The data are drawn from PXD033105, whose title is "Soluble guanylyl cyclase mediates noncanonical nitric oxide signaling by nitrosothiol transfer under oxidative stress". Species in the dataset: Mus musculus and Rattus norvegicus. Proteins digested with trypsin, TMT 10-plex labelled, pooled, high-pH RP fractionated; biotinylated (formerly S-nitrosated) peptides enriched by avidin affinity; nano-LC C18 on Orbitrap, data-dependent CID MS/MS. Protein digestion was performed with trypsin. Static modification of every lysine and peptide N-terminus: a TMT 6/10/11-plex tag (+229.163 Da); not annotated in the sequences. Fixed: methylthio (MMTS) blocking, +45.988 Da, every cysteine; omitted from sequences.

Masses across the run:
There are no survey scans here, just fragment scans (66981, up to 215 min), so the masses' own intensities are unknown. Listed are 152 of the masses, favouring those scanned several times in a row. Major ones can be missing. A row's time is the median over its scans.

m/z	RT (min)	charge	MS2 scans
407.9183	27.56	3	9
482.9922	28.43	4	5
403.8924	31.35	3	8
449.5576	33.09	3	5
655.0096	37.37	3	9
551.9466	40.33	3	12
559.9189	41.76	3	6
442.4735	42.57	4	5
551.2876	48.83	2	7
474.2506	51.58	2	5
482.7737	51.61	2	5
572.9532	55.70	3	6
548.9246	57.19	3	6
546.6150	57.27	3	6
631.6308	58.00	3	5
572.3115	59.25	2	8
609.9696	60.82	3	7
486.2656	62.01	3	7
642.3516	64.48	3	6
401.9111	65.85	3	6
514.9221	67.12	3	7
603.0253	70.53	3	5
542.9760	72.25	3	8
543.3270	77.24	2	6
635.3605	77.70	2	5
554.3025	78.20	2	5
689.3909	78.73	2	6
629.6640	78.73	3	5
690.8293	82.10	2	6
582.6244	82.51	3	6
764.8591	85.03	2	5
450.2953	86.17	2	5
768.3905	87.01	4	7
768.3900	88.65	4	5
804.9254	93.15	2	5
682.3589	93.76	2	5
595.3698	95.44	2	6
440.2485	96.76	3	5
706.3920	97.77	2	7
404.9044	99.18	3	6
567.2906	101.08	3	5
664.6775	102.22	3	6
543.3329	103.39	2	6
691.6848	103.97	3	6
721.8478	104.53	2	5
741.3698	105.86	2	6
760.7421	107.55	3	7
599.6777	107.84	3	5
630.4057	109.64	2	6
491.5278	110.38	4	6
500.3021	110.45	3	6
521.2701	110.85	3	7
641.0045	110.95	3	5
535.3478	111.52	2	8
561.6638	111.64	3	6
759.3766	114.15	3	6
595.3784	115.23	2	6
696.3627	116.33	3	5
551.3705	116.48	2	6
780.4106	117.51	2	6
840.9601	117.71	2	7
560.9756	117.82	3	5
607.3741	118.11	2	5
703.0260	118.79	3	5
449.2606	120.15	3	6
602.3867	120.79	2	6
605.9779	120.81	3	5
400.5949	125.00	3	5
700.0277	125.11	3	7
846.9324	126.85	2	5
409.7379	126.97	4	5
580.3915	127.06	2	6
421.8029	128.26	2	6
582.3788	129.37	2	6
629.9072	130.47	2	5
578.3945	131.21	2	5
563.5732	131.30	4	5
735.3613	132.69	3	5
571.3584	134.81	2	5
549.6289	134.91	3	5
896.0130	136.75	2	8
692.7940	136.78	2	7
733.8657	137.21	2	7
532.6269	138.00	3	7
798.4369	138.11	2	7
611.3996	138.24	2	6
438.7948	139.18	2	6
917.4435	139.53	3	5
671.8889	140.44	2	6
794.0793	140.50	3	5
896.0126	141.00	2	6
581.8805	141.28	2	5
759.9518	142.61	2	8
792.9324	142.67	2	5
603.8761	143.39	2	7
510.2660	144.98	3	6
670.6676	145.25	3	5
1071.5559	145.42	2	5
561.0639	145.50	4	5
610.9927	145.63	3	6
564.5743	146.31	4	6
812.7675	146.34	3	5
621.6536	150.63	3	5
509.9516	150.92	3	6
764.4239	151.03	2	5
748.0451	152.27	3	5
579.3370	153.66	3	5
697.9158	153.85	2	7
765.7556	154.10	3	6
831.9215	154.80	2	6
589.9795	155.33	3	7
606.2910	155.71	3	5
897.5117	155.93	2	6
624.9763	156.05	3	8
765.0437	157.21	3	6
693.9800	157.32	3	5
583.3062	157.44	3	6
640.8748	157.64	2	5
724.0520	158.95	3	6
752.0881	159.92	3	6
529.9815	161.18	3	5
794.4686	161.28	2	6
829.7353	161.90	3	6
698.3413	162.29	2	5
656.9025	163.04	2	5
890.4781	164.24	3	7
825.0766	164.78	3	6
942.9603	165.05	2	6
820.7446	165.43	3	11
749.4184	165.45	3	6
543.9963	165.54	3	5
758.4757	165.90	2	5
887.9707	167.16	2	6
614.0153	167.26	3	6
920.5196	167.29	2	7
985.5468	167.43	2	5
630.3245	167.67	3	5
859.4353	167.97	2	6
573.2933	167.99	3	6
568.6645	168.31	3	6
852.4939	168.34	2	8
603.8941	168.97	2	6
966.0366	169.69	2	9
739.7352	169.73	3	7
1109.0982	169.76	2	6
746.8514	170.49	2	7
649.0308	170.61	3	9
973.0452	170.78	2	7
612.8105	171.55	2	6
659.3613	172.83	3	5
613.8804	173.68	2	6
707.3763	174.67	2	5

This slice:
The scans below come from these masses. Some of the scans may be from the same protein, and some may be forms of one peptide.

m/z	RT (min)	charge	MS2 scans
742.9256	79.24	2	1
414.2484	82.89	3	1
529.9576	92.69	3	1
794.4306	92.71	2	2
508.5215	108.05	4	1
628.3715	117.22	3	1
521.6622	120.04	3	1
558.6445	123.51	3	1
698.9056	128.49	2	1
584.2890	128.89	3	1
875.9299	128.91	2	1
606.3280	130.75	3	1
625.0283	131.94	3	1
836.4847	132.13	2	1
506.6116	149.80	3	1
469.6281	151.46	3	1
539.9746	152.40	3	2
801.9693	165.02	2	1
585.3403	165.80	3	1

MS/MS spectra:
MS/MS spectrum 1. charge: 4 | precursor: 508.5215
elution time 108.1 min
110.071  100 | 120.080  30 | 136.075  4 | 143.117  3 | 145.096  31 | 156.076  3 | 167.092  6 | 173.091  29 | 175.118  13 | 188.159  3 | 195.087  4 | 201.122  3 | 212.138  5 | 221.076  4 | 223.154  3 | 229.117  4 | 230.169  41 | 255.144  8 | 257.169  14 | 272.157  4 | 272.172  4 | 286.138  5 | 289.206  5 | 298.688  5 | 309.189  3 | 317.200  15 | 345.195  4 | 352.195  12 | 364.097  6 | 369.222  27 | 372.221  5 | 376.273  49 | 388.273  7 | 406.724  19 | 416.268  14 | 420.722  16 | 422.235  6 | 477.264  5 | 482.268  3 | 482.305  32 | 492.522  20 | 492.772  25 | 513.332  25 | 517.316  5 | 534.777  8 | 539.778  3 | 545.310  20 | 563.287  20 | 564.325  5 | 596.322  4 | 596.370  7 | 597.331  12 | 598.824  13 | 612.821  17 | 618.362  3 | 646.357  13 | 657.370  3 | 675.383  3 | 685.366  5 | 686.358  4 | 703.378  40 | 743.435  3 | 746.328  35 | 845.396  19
Peptide: SVETGHLDGVFM(ox)HK, 0.99
Protein: Misshapen-like kinase 1 (Mink1, F1LP90, Rattus norvegicus) (or a close relative)
Peak identities: {"110.071": "immonium H", "120.080": "immonium F", "167.092": "GH-CO internal", "195.087": "GH internal", "201.122": "VE-CO internal", "229.117": "VE internal", "230.169": "whole tag", "257.169": "y2^2", "286.138": "LDG internal", "289.206": "a1", "317.200": "b1", "376.273": "y1", "388.273": "a2", "416.268": "b2", "420.722": "b6^2", "477.264": "b7^2", "482.268": "y6^2", "492.522": "p-CH4SO^4", "492.772": "p-CH4SO^4 isotope", "513.332": "y2", "517.316": "a3", "534.777": "b8^2", "539.778": "y7^2", "545.310": "b3", "563.287": "b9^2", "564.325": "y8-CH4SO^2", "596.322": "y8^2", "596.370": "y3-CH4SO", "612.821": "b10^2", "618.362": "a4", "646.357": "b4", "675.383": "a5", "685.366": "b5-H2O", "686.358": "b11^2", "703.378": "b5", "743.435": "y4-CH4SO"}

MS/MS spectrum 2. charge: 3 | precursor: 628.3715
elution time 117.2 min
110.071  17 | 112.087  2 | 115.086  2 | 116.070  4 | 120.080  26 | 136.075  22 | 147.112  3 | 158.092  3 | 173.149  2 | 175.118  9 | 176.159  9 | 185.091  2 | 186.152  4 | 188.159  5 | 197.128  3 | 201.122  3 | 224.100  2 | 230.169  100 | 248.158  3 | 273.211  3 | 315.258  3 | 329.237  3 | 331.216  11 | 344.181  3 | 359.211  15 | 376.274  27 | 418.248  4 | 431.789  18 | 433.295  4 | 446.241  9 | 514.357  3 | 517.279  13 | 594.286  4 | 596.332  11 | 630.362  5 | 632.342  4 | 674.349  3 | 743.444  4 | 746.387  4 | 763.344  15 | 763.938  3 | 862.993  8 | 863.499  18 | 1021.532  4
Peptide: ESALLYDKEK, 0.99
Protein: Endoplasmic reticulum aminopeptidase 1 (Erap1, Q9JJ22, Rattus norvegicus)
Peak identities: {"136.075": "immonium Y", "230.169": "whole tag", "331.216": "a1", "359.211": "b1", "376.274": "y1", "418.248": "a2", "431.789": "y3^2", "446.241": "b2", "517.279": "b3", "630.362": "b4", "743.444": "b5", "1021.532": "b7"}

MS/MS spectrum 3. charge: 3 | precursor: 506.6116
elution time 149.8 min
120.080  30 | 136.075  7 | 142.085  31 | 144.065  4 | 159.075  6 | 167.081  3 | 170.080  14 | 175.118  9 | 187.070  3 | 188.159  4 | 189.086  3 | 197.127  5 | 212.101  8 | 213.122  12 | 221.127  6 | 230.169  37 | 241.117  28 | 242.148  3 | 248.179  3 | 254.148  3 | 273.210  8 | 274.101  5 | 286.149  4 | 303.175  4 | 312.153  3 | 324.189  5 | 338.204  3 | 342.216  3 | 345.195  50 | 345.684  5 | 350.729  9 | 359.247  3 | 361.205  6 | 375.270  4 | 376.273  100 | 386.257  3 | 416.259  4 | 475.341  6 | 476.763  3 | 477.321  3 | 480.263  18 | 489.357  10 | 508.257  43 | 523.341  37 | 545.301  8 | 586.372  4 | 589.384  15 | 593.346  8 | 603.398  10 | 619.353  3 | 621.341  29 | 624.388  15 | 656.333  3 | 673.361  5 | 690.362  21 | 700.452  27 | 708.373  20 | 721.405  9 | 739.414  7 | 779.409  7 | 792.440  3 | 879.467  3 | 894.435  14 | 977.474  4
Peptide: DYLSADTFK, 0.99
Protein: Endoplasmic reticulum aminopeptidase 1 (Erap1, Q9JJ22, Rattus norvegicus)
Peak identities: {"120.080": "immonium F", "136.075": "immonium Y", "159.075": "SA internal", "187.070": "AD internal", "230.169": "whole tag", "274.101": "SAD internal", "345.195": "b1", "359.247": "y1-NH3", "361.205": "y4-H2O^2", "376.273": "y1", "480.263": "a2", "508.257": "b2", "523.341": "y2", "593.346": "a3", "621.341": "b3", "624.388": "y3", "690.362": "b4-H2O", "708.373": "b4", "721.405": "y4-H2O", "739.414": "y4", "779.409": "b5", "792.440": "y5-H2O", "879.467": "y6-H2O", "894.435": "b6", "977.474": "b7-H2O"}

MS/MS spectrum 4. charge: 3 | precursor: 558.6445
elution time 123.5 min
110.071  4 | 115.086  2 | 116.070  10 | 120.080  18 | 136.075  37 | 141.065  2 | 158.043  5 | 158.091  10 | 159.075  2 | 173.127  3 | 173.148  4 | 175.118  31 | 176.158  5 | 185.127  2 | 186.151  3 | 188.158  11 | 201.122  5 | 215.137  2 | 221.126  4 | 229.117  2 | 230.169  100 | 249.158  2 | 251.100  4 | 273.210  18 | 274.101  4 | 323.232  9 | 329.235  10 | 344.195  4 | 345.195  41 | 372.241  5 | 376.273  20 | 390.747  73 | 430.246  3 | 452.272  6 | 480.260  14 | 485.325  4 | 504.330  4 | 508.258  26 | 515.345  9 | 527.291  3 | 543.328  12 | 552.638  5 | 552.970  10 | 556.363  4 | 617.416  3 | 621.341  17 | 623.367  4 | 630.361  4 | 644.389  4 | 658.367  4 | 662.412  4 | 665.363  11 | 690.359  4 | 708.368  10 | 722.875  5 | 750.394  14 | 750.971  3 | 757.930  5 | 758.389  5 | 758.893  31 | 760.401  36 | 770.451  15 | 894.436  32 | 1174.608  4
Against scan 3, the neutral mass is about 156.10 Da heavier. Shared peaks include that scan's b1, b2, b3, b4 and b6.
Peptide: DYLSADTFKR, 0.99
Protein: Endoplasmic reticulum aminopeptidase 1 (Erap1, Q9JJ22, Rattus norvegicus)
Peak identities: {"120.080": "immonium F", "136.075": "immonium Y", "141.065": "SA-H2O internal", "158.091": "y1-NH3", "159.075": "SA internal", "173.127": "LS-CO internal", "175.118": "y1", "201.122": "LS internal", "230.169": "whole tag", "274.101": "SAD internal", "345.195": "b1", "390.747": "y4^2", "480.260": "a2", "508.258": "b2", "515.345": "y2-NH3", "527.291": "y7^2", "552.638": "p-H2O^3", "552.970": "p-NH3^3", "621.341": "b3", "662.412": "y3-NH3", "665.363": "y9^2", "690.359": "b4-H2O", "708.368": "b4", "894.436": "b6"}

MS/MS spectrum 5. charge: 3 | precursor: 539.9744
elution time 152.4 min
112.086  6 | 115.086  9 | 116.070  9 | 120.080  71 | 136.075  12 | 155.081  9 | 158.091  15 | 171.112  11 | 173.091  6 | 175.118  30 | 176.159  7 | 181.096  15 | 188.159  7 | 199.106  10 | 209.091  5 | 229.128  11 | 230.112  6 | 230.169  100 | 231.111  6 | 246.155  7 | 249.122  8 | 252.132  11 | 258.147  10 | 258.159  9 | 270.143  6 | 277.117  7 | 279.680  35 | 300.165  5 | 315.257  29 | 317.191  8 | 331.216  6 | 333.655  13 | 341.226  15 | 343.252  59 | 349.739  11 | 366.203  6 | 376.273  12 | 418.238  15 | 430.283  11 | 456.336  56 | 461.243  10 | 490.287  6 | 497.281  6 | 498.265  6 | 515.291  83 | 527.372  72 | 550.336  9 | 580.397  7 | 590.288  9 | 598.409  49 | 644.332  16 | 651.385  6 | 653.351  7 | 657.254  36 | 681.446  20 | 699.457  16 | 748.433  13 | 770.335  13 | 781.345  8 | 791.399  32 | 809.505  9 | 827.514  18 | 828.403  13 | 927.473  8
Peptide: ILAATQFEPTAAR, 0.99
Protein: Endoplasmic reticulum aminopeptidase 1 (Erap1, Q9JJ22, Rattus norvegicus)
Peak identities: {"112.086": "immonium R-NH3", "120.080": "immonium F", "155.081": "AT-H2O internal", "158.091": "y1-NH3", "171.112": "PT-CO internal", "173.091": "AT internal", "175.118": "y1", "181.096": "PT-H2O internal", "199.106": "PT internal", "229.128": "y2-NH3", "230.112": "TQ internal", "230.169": "whole tag", "246.155": "y2", "249.122": "FE-CO internal", "252.132": "PTA-H2O internal", "258.147": "y5^2", "270.143": "PTA internal", "277.117": "FE internal", "300.165": "y3-NH3", "315.257": "a1", "317.191": "y3", "343.252": "b1", "418.238": "y4", "456.336": "b2", "497.281": "y5-H2O", "498.265": "y5-NH3", "515.291": "y5", "527.372": "b3", "580.397": "b4-H2O", "598.409": "b4", "644.332": "y6", "681.446": "b5-H2O", "699.457": "b5", "791.399": "y7", "809.505": "b6-H2O", "827.514": "b6"}

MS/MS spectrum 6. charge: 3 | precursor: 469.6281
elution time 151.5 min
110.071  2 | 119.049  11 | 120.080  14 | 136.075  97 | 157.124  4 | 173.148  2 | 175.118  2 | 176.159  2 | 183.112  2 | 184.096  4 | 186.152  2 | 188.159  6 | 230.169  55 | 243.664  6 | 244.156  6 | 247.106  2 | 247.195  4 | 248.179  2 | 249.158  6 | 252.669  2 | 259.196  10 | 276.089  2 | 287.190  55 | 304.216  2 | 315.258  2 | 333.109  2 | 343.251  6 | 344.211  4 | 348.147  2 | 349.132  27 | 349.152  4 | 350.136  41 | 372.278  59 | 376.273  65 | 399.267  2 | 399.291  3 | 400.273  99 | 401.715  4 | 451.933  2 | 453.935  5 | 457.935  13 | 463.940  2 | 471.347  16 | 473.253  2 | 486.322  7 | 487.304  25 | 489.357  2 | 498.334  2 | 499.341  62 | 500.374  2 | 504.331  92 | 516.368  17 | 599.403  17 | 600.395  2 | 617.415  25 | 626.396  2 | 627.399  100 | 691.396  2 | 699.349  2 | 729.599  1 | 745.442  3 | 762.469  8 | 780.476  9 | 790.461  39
Peptide: GIVQYLQK, 0.99
Protein: Endoplasmic reticulum aminopeptidase 1 (Erap1, Q9JJ22, Rattus norvegicus)
Peak identities: {"136.075": "immonium Y", "230.169": "whole tag", "244.156": "y2-NH3^2", "252.669": "y2^2", "259.196": "a1", "287.190": "b1", "372.278": "a2", "376.273": "y1", "400.273": "b2", "471.347": "a3", "486.322": "y2-H2O", "487.304": "y2-NH3", "499.341": "b3", "504.331": "y2", "599.403": "y3-H2O", "617.415": "y3", "627.399": "b4", "762.469": "y4-H2O", "780.476": "y4", "790.461": "b5"}

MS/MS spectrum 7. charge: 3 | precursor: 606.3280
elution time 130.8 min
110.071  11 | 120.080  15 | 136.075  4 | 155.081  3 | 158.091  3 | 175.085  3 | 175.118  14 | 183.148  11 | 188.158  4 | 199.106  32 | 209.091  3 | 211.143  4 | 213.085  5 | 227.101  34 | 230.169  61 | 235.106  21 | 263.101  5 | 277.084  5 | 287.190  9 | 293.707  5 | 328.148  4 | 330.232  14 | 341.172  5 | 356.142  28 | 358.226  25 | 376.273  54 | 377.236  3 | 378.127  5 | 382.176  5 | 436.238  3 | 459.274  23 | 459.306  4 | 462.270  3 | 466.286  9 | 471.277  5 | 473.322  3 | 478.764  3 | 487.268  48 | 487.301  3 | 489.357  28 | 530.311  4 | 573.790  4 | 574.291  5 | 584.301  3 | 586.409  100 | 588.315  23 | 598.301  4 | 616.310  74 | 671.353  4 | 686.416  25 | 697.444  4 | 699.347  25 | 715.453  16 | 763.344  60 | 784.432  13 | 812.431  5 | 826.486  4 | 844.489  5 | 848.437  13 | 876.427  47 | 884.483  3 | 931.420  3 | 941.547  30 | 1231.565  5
Peptide: GAEEM(ox)LPEEPLK, 0.99
Protein: Endoplasmic reticulum aminopeptidase 1 (Erap1, Q9JJ22, Rattus norvegicus)
Peak identities: {"183.148": "LP-CO internal", "199.106": "PE-CO internal", "209.091": "PE-H2O internal", "211.143": "LP internal", "227.101": "PE internal", "230.169": "whole tag", "277.084": "EM(ox) internal", "287.190": "b1", "293.707": "y3^2", "330.232": "a2", "356.142": "PEE internal", "358.226": "b2", "376.273": "y1", "459.274": "a3", "462.270": "y6-H2O^2", "471.277": "y6^2", "487.268": "b3", "489.357": "y2", "586.409": "y3", "588.315": "a4", "598.301": "b4-H2O", "616.310": "b4", "697.444": "y4-H2O", "699.347": "b5-CH4SO", "715.453": "y4", "763.344": "b5", "812.431": "b6-CH4SO", "826.486": "y5-H2O", "844.489": "y5", "848.437": "a6", "876.427": "b6", "941.547": "y6", "1231.565": "b9"}

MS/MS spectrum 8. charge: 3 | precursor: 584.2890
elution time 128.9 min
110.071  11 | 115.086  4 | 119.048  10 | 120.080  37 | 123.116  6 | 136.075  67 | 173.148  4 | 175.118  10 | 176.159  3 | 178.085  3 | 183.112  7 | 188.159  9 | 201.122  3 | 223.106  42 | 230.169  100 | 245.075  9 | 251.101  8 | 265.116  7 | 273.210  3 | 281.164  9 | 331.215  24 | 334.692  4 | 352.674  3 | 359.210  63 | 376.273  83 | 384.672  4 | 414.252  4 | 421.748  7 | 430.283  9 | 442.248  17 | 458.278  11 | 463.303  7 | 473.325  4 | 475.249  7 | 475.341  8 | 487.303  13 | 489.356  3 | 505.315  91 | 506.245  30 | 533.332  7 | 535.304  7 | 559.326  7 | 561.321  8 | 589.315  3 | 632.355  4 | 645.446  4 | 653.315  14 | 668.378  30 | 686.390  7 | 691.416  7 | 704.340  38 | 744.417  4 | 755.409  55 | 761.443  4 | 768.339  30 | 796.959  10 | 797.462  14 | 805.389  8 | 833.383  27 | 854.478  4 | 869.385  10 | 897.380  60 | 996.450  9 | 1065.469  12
Peptide: EM(ox)FDEVSYEK, 0.99
Protein: Endoplasmic reticulum aminopeptidase 1 (Erap1, Q9JJ22, Rattus norvegicus)
Peak identities: {"120.080": "immonium F", "136.075": "immonium Y", "223.106": "SY-CO internal", "230.169": "whole tag", "245.075": "DE internal", "251.101": "SY internal", "331.215": "a1", "334.692": "y3^2", "359.210": "b1", "376.273": "y1", "442.248": "b2-CH4SO", "487.303": "y2-H2O", "505.315": "y2", "506.245": "b2", "589.315": "b3-CH4SO", "653.315": "b3", "668.378": "y3", "704.340": "b4-CH4SO", "755.409": "y4", "768.339": "b4", "833.383": "b5-CH4SO", "854.478": "y5", "869.385": "a5", "897.380": "b5", "996.450": "b6", "1065.469": "b7-H2O"}

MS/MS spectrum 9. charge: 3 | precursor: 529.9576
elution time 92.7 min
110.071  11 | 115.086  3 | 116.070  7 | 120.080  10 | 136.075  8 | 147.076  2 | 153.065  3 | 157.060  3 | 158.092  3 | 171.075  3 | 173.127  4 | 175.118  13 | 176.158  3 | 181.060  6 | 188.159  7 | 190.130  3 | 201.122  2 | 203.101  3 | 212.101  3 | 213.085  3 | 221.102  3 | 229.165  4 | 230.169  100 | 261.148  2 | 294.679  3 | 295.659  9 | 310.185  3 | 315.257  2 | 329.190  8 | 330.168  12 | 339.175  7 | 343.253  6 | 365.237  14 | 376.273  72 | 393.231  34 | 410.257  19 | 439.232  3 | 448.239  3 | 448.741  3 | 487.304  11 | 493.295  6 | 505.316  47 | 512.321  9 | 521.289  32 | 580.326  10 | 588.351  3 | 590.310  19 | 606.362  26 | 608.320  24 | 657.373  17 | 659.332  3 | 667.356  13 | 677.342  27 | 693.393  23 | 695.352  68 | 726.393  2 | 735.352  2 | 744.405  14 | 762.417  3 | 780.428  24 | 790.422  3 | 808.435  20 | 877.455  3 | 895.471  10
Peptide: YQSSLSSTEK, 0.99
Protein: Endoplasmic reticulum aminopeptidase 1 (Erap1, Q9JJ22, Rattus norvegicus)
Peak identities: {"136.075": "immonium Y", "173.127": "SL-CO internal", "201.122": "SL internal", "230.169": "whole tag", "294.679": "y3-H2O^2", "365.237": "a1", "376.273": "y1", "393.231": "b1", "487.304": "y2-H2O", "493.295": "a2", "505.316": "y2", "521.289": "b2", "580.326": "a3", "588.351": "y3-H2O", "590.310": "b3-H2O", "606.362": "y3", "608.320": "b3", "667.356": "a4", "677.342": "b4-H2O", "693.393": "y4", "695.352": "b4", "762.417": "y5-H2O", "780.428": "y5", "790.422": "b5-H2O", "808.435": "b5", "877.455": "b6-H2O", "895.471": "b6"}

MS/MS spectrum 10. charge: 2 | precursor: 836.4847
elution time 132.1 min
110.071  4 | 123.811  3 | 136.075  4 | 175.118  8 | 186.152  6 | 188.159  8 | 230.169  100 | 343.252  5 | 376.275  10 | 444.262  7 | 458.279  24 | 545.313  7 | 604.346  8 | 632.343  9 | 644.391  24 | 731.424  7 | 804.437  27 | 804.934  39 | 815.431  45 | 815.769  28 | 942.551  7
Peptide: LDSSPVLSPGNK, 0.99
Protein: Misshapen-like kinase 1 (Mink1, F1LP90, Rattus norvegicus)
Peak identities: {"230.169": "whole tag", "343.252": "b1", "376.275": "y1", "458.279": "b2", "545.313": "b3", "604.346": "a4", "632.343": "b4", "644.391": "y4", "731.424": "y5"}

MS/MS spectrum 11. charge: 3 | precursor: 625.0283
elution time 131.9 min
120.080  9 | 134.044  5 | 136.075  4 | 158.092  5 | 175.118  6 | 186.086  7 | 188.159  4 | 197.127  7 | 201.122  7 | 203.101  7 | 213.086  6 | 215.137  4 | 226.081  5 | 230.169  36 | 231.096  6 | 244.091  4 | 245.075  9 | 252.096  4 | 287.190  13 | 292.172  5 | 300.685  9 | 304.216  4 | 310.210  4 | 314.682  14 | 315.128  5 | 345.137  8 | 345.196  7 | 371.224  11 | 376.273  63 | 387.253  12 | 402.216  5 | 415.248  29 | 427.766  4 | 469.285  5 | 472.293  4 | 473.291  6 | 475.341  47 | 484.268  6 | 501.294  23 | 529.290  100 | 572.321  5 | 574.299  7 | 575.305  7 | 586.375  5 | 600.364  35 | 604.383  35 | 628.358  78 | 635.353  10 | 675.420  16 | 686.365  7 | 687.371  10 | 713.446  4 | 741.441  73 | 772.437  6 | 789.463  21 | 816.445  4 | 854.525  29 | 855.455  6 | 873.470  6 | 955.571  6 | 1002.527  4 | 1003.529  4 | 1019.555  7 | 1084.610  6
Peptide: GQNVLLTENAEVK, 0.99
Protein: Misshapen-like kinase 1 (Mink1, F1LP90, Rattus norvegicus) (or a close relative)
Peak identities: {"158.092": "NA-CO internal", "186.086": "NA internal", "197.127": "LT-H2O internal", "203.101": "TE-CO internal", "213.086": "TE-H2O internal", "215.137": "LT internal", "226.081": "EN-H2O internal", "230.169": "whole tag", "231.096": "TE internal", "244.091": "EN internal", "287.190": "b1", "315.128": "ENA internal", "345.137": "TEN internal", "376.273": "y1", "387.253": "a2", "415.248": "b2", "475.341": "y2", "501.294": "a3", "529.290": "b3", "586.375": "y3-H2O", "600.364": "a4", "604.383": "y3", "628.358": "b4", "675.420": "y4", "713.446": "a5", "741.441": "b5", "772.437": "y5-NH3", "789.463": "y5", "854.525": "b6", "955.571": "b7", "1002.527": "y7-NH3", "1003.529": "y7-NH3 isotope", "1019.555": "y7", "1084.610": "b8"}

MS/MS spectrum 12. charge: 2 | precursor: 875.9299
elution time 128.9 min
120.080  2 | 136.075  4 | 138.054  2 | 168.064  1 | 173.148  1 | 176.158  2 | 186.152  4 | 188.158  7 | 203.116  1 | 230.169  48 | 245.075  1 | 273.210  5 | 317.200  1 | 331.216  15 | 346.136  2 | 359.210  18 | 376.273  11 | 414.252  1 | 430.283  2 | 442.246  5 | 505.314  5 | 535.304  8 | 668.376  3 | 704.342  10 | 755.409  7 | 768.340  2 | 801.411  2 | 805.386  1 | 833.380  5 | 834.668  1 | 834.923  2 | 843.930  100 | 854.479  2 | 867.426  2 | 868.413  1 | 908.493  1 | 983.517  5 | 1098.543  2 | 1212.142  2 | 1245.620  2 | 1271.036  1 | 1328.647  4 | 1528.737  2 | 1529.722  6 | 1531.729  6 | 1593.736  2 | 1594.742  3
The same neutral mass as scan 8, at another charge and at about the same time. The peaks in common include scan 8's b1, b4, y1, y2, y3, y4 and y5.
Peptide: EM(ox)FDEVSYEK, 0.99
Protein: Endoplasmic reticulum aminopeptidase 1 (Erap1, Q9JJ22, Rattus norvegicus)
Peak identities: {"120.080": "immonium F", "136.075": "immonium Y", "230.169": "whole tag", "331.216": "a1", "359.210": "b1", "376.273": "y1", "442.246": "b2-CH4SO", "505.314": "y2", "668.376": "y3", "704.342": "b4-CH4SO", "755.409": "y4", "768.340": "b4", "833.380": "b5-CH4SO", "843.930": "p-CH4SO^2", "854.479": "y5", "983.517": "y6", "1098.543": "y7", "1245.620": "y8", "1328.647": "y9-CH4SO"}

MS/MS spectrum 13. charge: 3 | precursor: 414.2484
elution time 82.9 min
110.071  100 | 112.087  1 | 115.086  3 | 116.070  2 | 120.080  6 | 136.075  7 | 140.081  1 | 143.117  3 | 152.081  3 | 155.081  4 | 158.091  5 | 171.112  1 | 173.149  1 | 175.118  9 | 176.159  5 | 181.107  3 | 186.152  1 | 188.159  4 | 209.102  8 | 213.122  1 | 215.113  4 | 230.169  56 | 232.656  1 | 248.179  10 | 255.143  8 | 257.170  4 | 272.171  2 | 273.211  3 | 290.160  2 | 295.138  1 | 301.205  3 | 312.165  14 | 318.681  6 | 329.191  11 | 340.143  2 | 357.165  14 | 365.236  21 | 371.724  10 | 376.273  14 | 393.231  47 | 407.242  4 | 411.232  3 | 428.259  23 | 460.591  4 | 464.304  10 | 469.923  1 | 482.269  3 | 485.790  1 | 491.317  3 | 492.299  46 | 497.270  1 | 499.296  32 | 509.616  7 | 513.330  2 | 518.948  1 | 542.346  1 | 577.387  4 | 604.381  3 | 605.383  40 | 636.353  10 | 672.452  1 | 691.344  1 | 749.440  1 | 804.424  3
Peptide: YVIHAVGPR, 0.99
Protein: Poly [ADP-ribose] polymerase (Parp14, F1LZ05, Rattus norvegicus)
Peak identities: {"110.071": "immonium H", "112.087": "immonium R-NH3", "136.075": "immonium Y", "143.117": "AV-CO internal", "155.081": "GP internal", "158.091": "y1-NH3", "171.112": "AV internal", "175.118": "y1", "181.107": "HA-CO internal", "209.102": "HA internal", "230.169": "whole tag", "255.143": "y2-NH3", "272.171": "y2", "312.165": "y3-NH3", "318.681": "y6^2", "329.191": "y3", "365.236": "a1", "371.724": "b4^2", "393.231": "b1", "407.242": "b5^2", "411.232": "y4-NH3", "428.259": "y4", "464.304": "a2", "482.269": "y5-NH3", "492.299": "b2", "499.296": "y5", "577.387": "a3", "605.383": "b3", "636.353": "y6", "749.440": "y7"}

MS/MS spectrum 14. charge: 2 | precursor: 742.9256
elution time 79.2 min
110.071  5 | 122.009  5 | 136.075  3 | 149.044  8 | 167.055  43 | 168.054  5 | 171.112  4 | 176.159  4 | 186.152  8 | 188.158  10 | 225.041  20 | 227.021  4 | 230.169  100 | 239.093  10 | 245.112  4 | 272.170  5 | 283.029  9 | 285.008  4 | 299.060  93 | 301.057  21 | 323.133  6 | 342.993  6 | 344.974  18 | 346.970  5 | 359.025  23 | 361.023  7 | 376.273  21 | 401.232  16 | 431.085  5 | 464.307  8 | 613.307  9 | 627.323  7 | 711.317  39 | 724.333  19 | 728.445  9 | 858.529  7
Peptide: no peptide assigned

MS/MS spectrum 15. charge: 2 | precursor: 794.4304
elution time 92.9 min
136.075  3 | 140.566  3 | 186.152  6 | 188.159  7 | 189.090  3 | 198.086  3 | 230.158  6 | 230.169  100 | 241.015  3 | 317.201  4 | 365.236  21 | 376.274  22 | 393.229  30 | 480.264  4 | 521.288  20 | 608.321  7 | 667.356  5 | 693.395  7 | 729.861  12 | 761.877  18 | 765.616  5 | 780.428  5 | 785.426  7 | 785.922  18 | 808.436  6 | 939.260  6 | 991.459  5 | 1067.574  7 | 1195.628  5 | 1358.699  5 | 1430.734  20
The same neutral mass as scan 9, in a different charge state and at about the same time. Recurring here: that scan's b1, b2, b3, b5, y1, y4 and y5.
Peptide: YQSSLSSTEK, 0.99
Protein: Endoplasmic reticulum aminopeptidase 1 (Erap1, Q9JJ22, Rattus norvegicus)
Peak identities: {"136.075": "immonium Y", "230.169": "whole tag", "365.236": "a1", "376.274": "y1", "393.229": "b1", "521.288": "b2", "608.321": "b3", "693.395": "y4", "780.428": "y5", "785.426": "p-H2O^2", "785.922": "p-NH3^2", "808.436": "b5", "1067.574": "y8", "1195.628": "y9"}

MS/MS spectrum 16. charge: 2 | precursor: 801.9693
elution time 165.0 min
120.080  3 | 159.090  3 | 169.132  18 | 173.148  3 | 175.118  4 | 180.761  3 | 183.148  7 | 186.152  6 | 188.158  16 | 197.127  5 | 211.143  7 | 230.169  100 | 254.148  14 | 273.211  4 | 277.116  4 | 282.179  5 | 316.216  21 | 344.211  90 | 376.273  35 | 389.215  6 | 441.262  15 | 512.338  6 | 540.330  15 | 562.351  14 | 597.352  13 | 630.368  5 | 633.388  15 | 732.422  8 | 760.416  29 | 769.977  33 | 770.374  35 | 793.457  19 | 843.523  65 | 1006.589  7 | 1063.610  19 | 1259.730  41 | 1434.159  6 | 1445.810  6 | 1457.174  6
Peptide: NPVGYPLAWK, 0.99
Protein: Endoplasmic reticulum aminopeptidase 1 (Erap1, Q9JJ22, Rattus norvegicus)
Peak identities: {"159.090": "immonium W", "169.132": "PV-CO internal", "183.148": "PL-CO internal", "197.127": "PV internal", "211.143": "PL internal", "230.169": "whole tag", "254.148": "PVG internal", "282.179": "PLA internal", "316.216": "a1", "344.211": "b1", "376.273": "y1", "441.262": "b2", "512.338": "a3", "540.330": "b3", "562.351": "y2", "597.352": "b4", "630.368": "y9^2", "633.388": "y3", "732.422": "a5", "760.416": "b5", "793.457": "p-NH3^2", "843.523": "y5", "1006.589": "y6", "1063.610": "y7", "1259.730": "y9"}

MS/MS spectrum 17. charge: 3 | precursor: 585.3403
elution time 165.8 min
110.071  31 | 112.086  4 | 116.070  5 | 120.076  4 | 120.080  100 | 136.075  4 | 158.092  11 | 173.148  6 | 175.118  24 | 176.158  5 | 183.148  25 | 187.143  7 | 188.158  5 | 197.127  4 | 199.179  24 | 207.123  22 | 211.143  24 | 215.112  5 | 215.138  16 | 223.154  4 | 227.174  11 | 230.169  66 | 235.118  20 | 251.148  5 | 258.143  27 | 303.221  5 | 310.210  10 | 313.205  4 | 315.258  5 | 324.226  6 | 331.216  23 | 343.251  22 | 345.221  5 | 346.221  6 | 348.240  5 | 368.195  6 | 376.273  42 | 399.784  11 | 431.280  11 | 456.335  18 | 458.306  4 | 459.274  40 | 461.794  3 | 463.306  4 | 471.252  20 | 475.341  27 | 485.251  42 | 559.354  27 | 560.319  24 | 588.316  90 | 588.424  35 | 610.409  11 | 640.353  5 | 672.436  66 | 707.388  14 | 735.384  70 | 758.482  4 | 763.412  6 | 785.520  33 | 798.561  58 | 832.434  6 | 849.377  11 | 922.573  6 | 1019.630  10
Peptide: TQEFPHILTLIGR, 0.99
Protein: Endoplasmic reticulum aminopeptidase 1 (Erap1, Q9JJ22, Rattus norvegicus)
Peak identities: {"110.071": "immonium H", "112.086": "immonium R-NH3", "120.080": "immonium F", "158.092": "y1-NH3", "175.118": "y1", "187.143": "LT-CO internal", "197.127": "LT-H2O internal", "199.179": "IL-CO internal", "207.123": "PH-CO internal", "215.112": "y2-NH3", "215.138": "LT internal", "223.154": "HI-CO internal", "227.174": "IL internal", "230.169": "whole tag", "235.118": "PH internal", "251.148": "HI internal", "303.221": "a1", "331.216": "b1", "345.221": "y3", "431.280": "a2", "458.306": "y4", "459.274": "b2", "461.794": "y8^2", "485.251": "b6^2", "559.354": "y5", "560.319": "a3", "588.316": "b3", "672.436": "y6", "707.388": "a4", "735.384": "b4", "785.520": "y7", "832.434": "b5", "922.573": "y8", "1019.630": "y9"}

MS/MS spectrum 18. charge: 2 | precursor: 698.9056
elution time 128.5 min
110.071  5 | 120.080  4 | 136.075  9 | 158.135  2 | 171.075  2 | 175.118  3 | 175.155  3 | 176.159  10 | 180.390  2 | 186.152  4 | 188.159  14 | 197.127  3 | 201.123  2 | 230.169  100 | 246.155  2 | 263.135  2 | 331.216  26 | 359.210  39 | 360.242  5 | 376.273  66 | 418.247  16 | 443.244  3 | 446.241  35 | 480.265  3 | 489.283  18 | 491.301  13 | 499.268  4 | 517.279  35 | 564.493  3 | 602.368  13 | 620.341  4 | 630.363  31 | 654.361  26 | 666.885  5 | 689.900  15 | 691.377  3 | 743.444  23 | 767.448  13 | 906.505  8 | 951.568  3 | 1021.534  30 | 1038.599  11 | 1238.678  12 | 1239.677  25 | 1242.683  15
Compared with scan 2, the neutral mass is about 486.30 Da lighter. Recurring here: that scan's b1, b2, b3, b4, b5, b7 and y1.
Peptide: ESALLYDK, 0.99
Protein: Endoplasmic reticulum aminopeptidase 1 (Erap1, Q9JJ22, Rattus norvegicus)
Peak identities: {"136.075": "immonium Y", "230.169": "whole tag", "331.216": "a1", "359.210": "b1", "376.273": "y1", "418.247": "a2", "446.241": "b2", "489.283": "a3", "491.301": "y2", "499.268": "b3-H2O", "517.279": "b3", "602.368": "a4", "630.363": "b4", "654.361": "y3", "689.900": "p-H2O^2", "743.444": "b5", "767.448": "y4", "906.505": "b6", "951.568": "y6", "1021.534": "b7", "1038.599": "y7"}

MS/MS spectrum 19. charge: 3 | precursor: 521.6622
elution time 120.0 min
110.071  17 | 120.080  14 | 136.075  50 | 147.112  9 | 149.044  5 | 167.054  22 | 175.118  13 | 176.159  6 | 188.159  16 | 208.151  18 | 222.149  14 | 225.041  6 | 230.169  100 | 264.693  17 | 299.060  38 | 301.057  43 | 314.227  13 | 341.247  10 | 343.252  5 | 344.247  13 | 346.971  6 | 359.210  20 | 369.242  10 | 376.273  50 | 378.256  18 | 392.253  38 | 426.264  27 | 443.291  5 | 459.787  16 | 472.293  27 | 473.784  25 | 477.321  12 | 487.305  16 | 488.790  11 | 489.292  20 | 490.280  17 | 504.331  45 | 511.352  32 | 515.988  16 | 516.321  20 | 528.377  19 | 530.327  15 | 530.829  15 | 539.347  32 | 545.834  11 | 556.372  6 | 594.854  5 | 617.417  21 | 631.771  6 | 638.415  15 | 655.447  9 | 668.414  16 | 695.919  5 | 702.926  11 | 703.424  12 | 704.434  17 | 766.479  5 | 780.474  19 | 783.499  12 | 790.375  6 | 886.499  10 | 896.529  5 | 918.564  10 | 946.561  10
Relative to scan 6, the neutral mass is about 156.10 Da heavier. Recurring here: scan 6's y1, y2, y3 and y4. Moved by the same mass: that scan's b1 to 443.291 (b2 here), b2 to 556.372 (b3 here), b3 to 655.447 (b4 here), b4 to 783.499 (b5 here), b5 to 946.561 (b6 here).
Peptide: RGIVQYLQK, 0.99
Protein: Endoplasmic reticulum aminopeptidase 1 (Erap1, Q9JJ22, Rattus norvegicus)
Peak identities: {"136.075": "immonium Y", "222.149": "b2^2", "230.169": "whole tag", "376.273": "y1", "392.253": "b5^2", "426.264": "b2-NH3", "443.291": "b2", "473.784": "b6^2", "487.305": "y2-NH3", "504.331": "y2", "515.988": "p-NH3^3", "516.321": "p-NH3^3 isotope", "528.377": "a3", "530.327": "b7^2", "530.829": "b7^2 isotope", "539.347": "b3-NH3", "556.372": "b3", "617.417": "y3", "638.415": "b4-NH3", "655.447": "b4", "766.479": "b5-NH3", "780.474": "y4", "783.499": "b5", "918.564": "a6", "946.561": "b6"}

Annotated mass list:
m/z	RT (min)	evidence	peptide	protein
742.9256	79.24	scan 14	no label	-
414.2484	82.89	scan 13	YVIHAVGPR	Parp14
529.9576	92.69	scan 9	YQSSLSSTEK	Erap1
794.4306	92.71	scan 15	YQSSLSSTEK	Erap1
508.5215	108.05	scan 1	SVETGHLDGVFM(ox)HK	Mink1 (or a close relative)
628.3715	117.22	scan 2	ESALLYDKEK	Erap1
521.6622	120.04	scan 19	RGIVQYLQK	Erap1
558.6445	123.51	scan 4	DYLSADTFKR	Erap1
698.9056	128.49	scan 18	ESALLYDK	Erap1
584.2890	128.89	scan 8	EM(ox)FDEVSYEK	Erap1
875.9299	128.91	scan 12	EM(ox)FDEVSYEK	Erap1
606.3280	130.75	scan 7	GAEEM(ox)LPEEPLK	Erap1
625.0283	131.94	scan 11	GQNVLLTENAEVK	Mink1 (or a close relative)
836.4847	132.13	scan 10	LDSSPVLSPGNK	Mink1
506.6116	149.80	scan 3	DYLSADTFK	Erap1
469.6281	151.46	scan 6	GIVQYLQK	Erap1
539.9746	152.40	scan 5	ILAATQFEPTAAR	Erap1
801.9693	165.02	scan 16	NPVGYPLAWK	Erap1
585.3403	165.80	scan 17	TQEFPHILTLIGR	Erap1

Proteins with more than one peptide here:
- Scans 1, 10 and 11: 3 peptides of Misshapen-like kinase 1 (Mink1, F1LP90, Rattus norvegicus). These scans cover residues 156-168, 779-790 and 1282-1295 of its 1336 residues. 2 of the peptides could also come from a close relative.
- Scans 2, 3, 4, 5, 6, 7, 8, 9, 12, 15, 16, 17, 18 and 19: 12 peptides of Endoplasmic reticulum aminopeptidase 1 (Erap1, Q9JJ22, Rattus norvegicus). These scans cover residues 99-110, 165-177, 318-327, 420-429, 439-456, 778-787 and 818-840 of its 930 residues.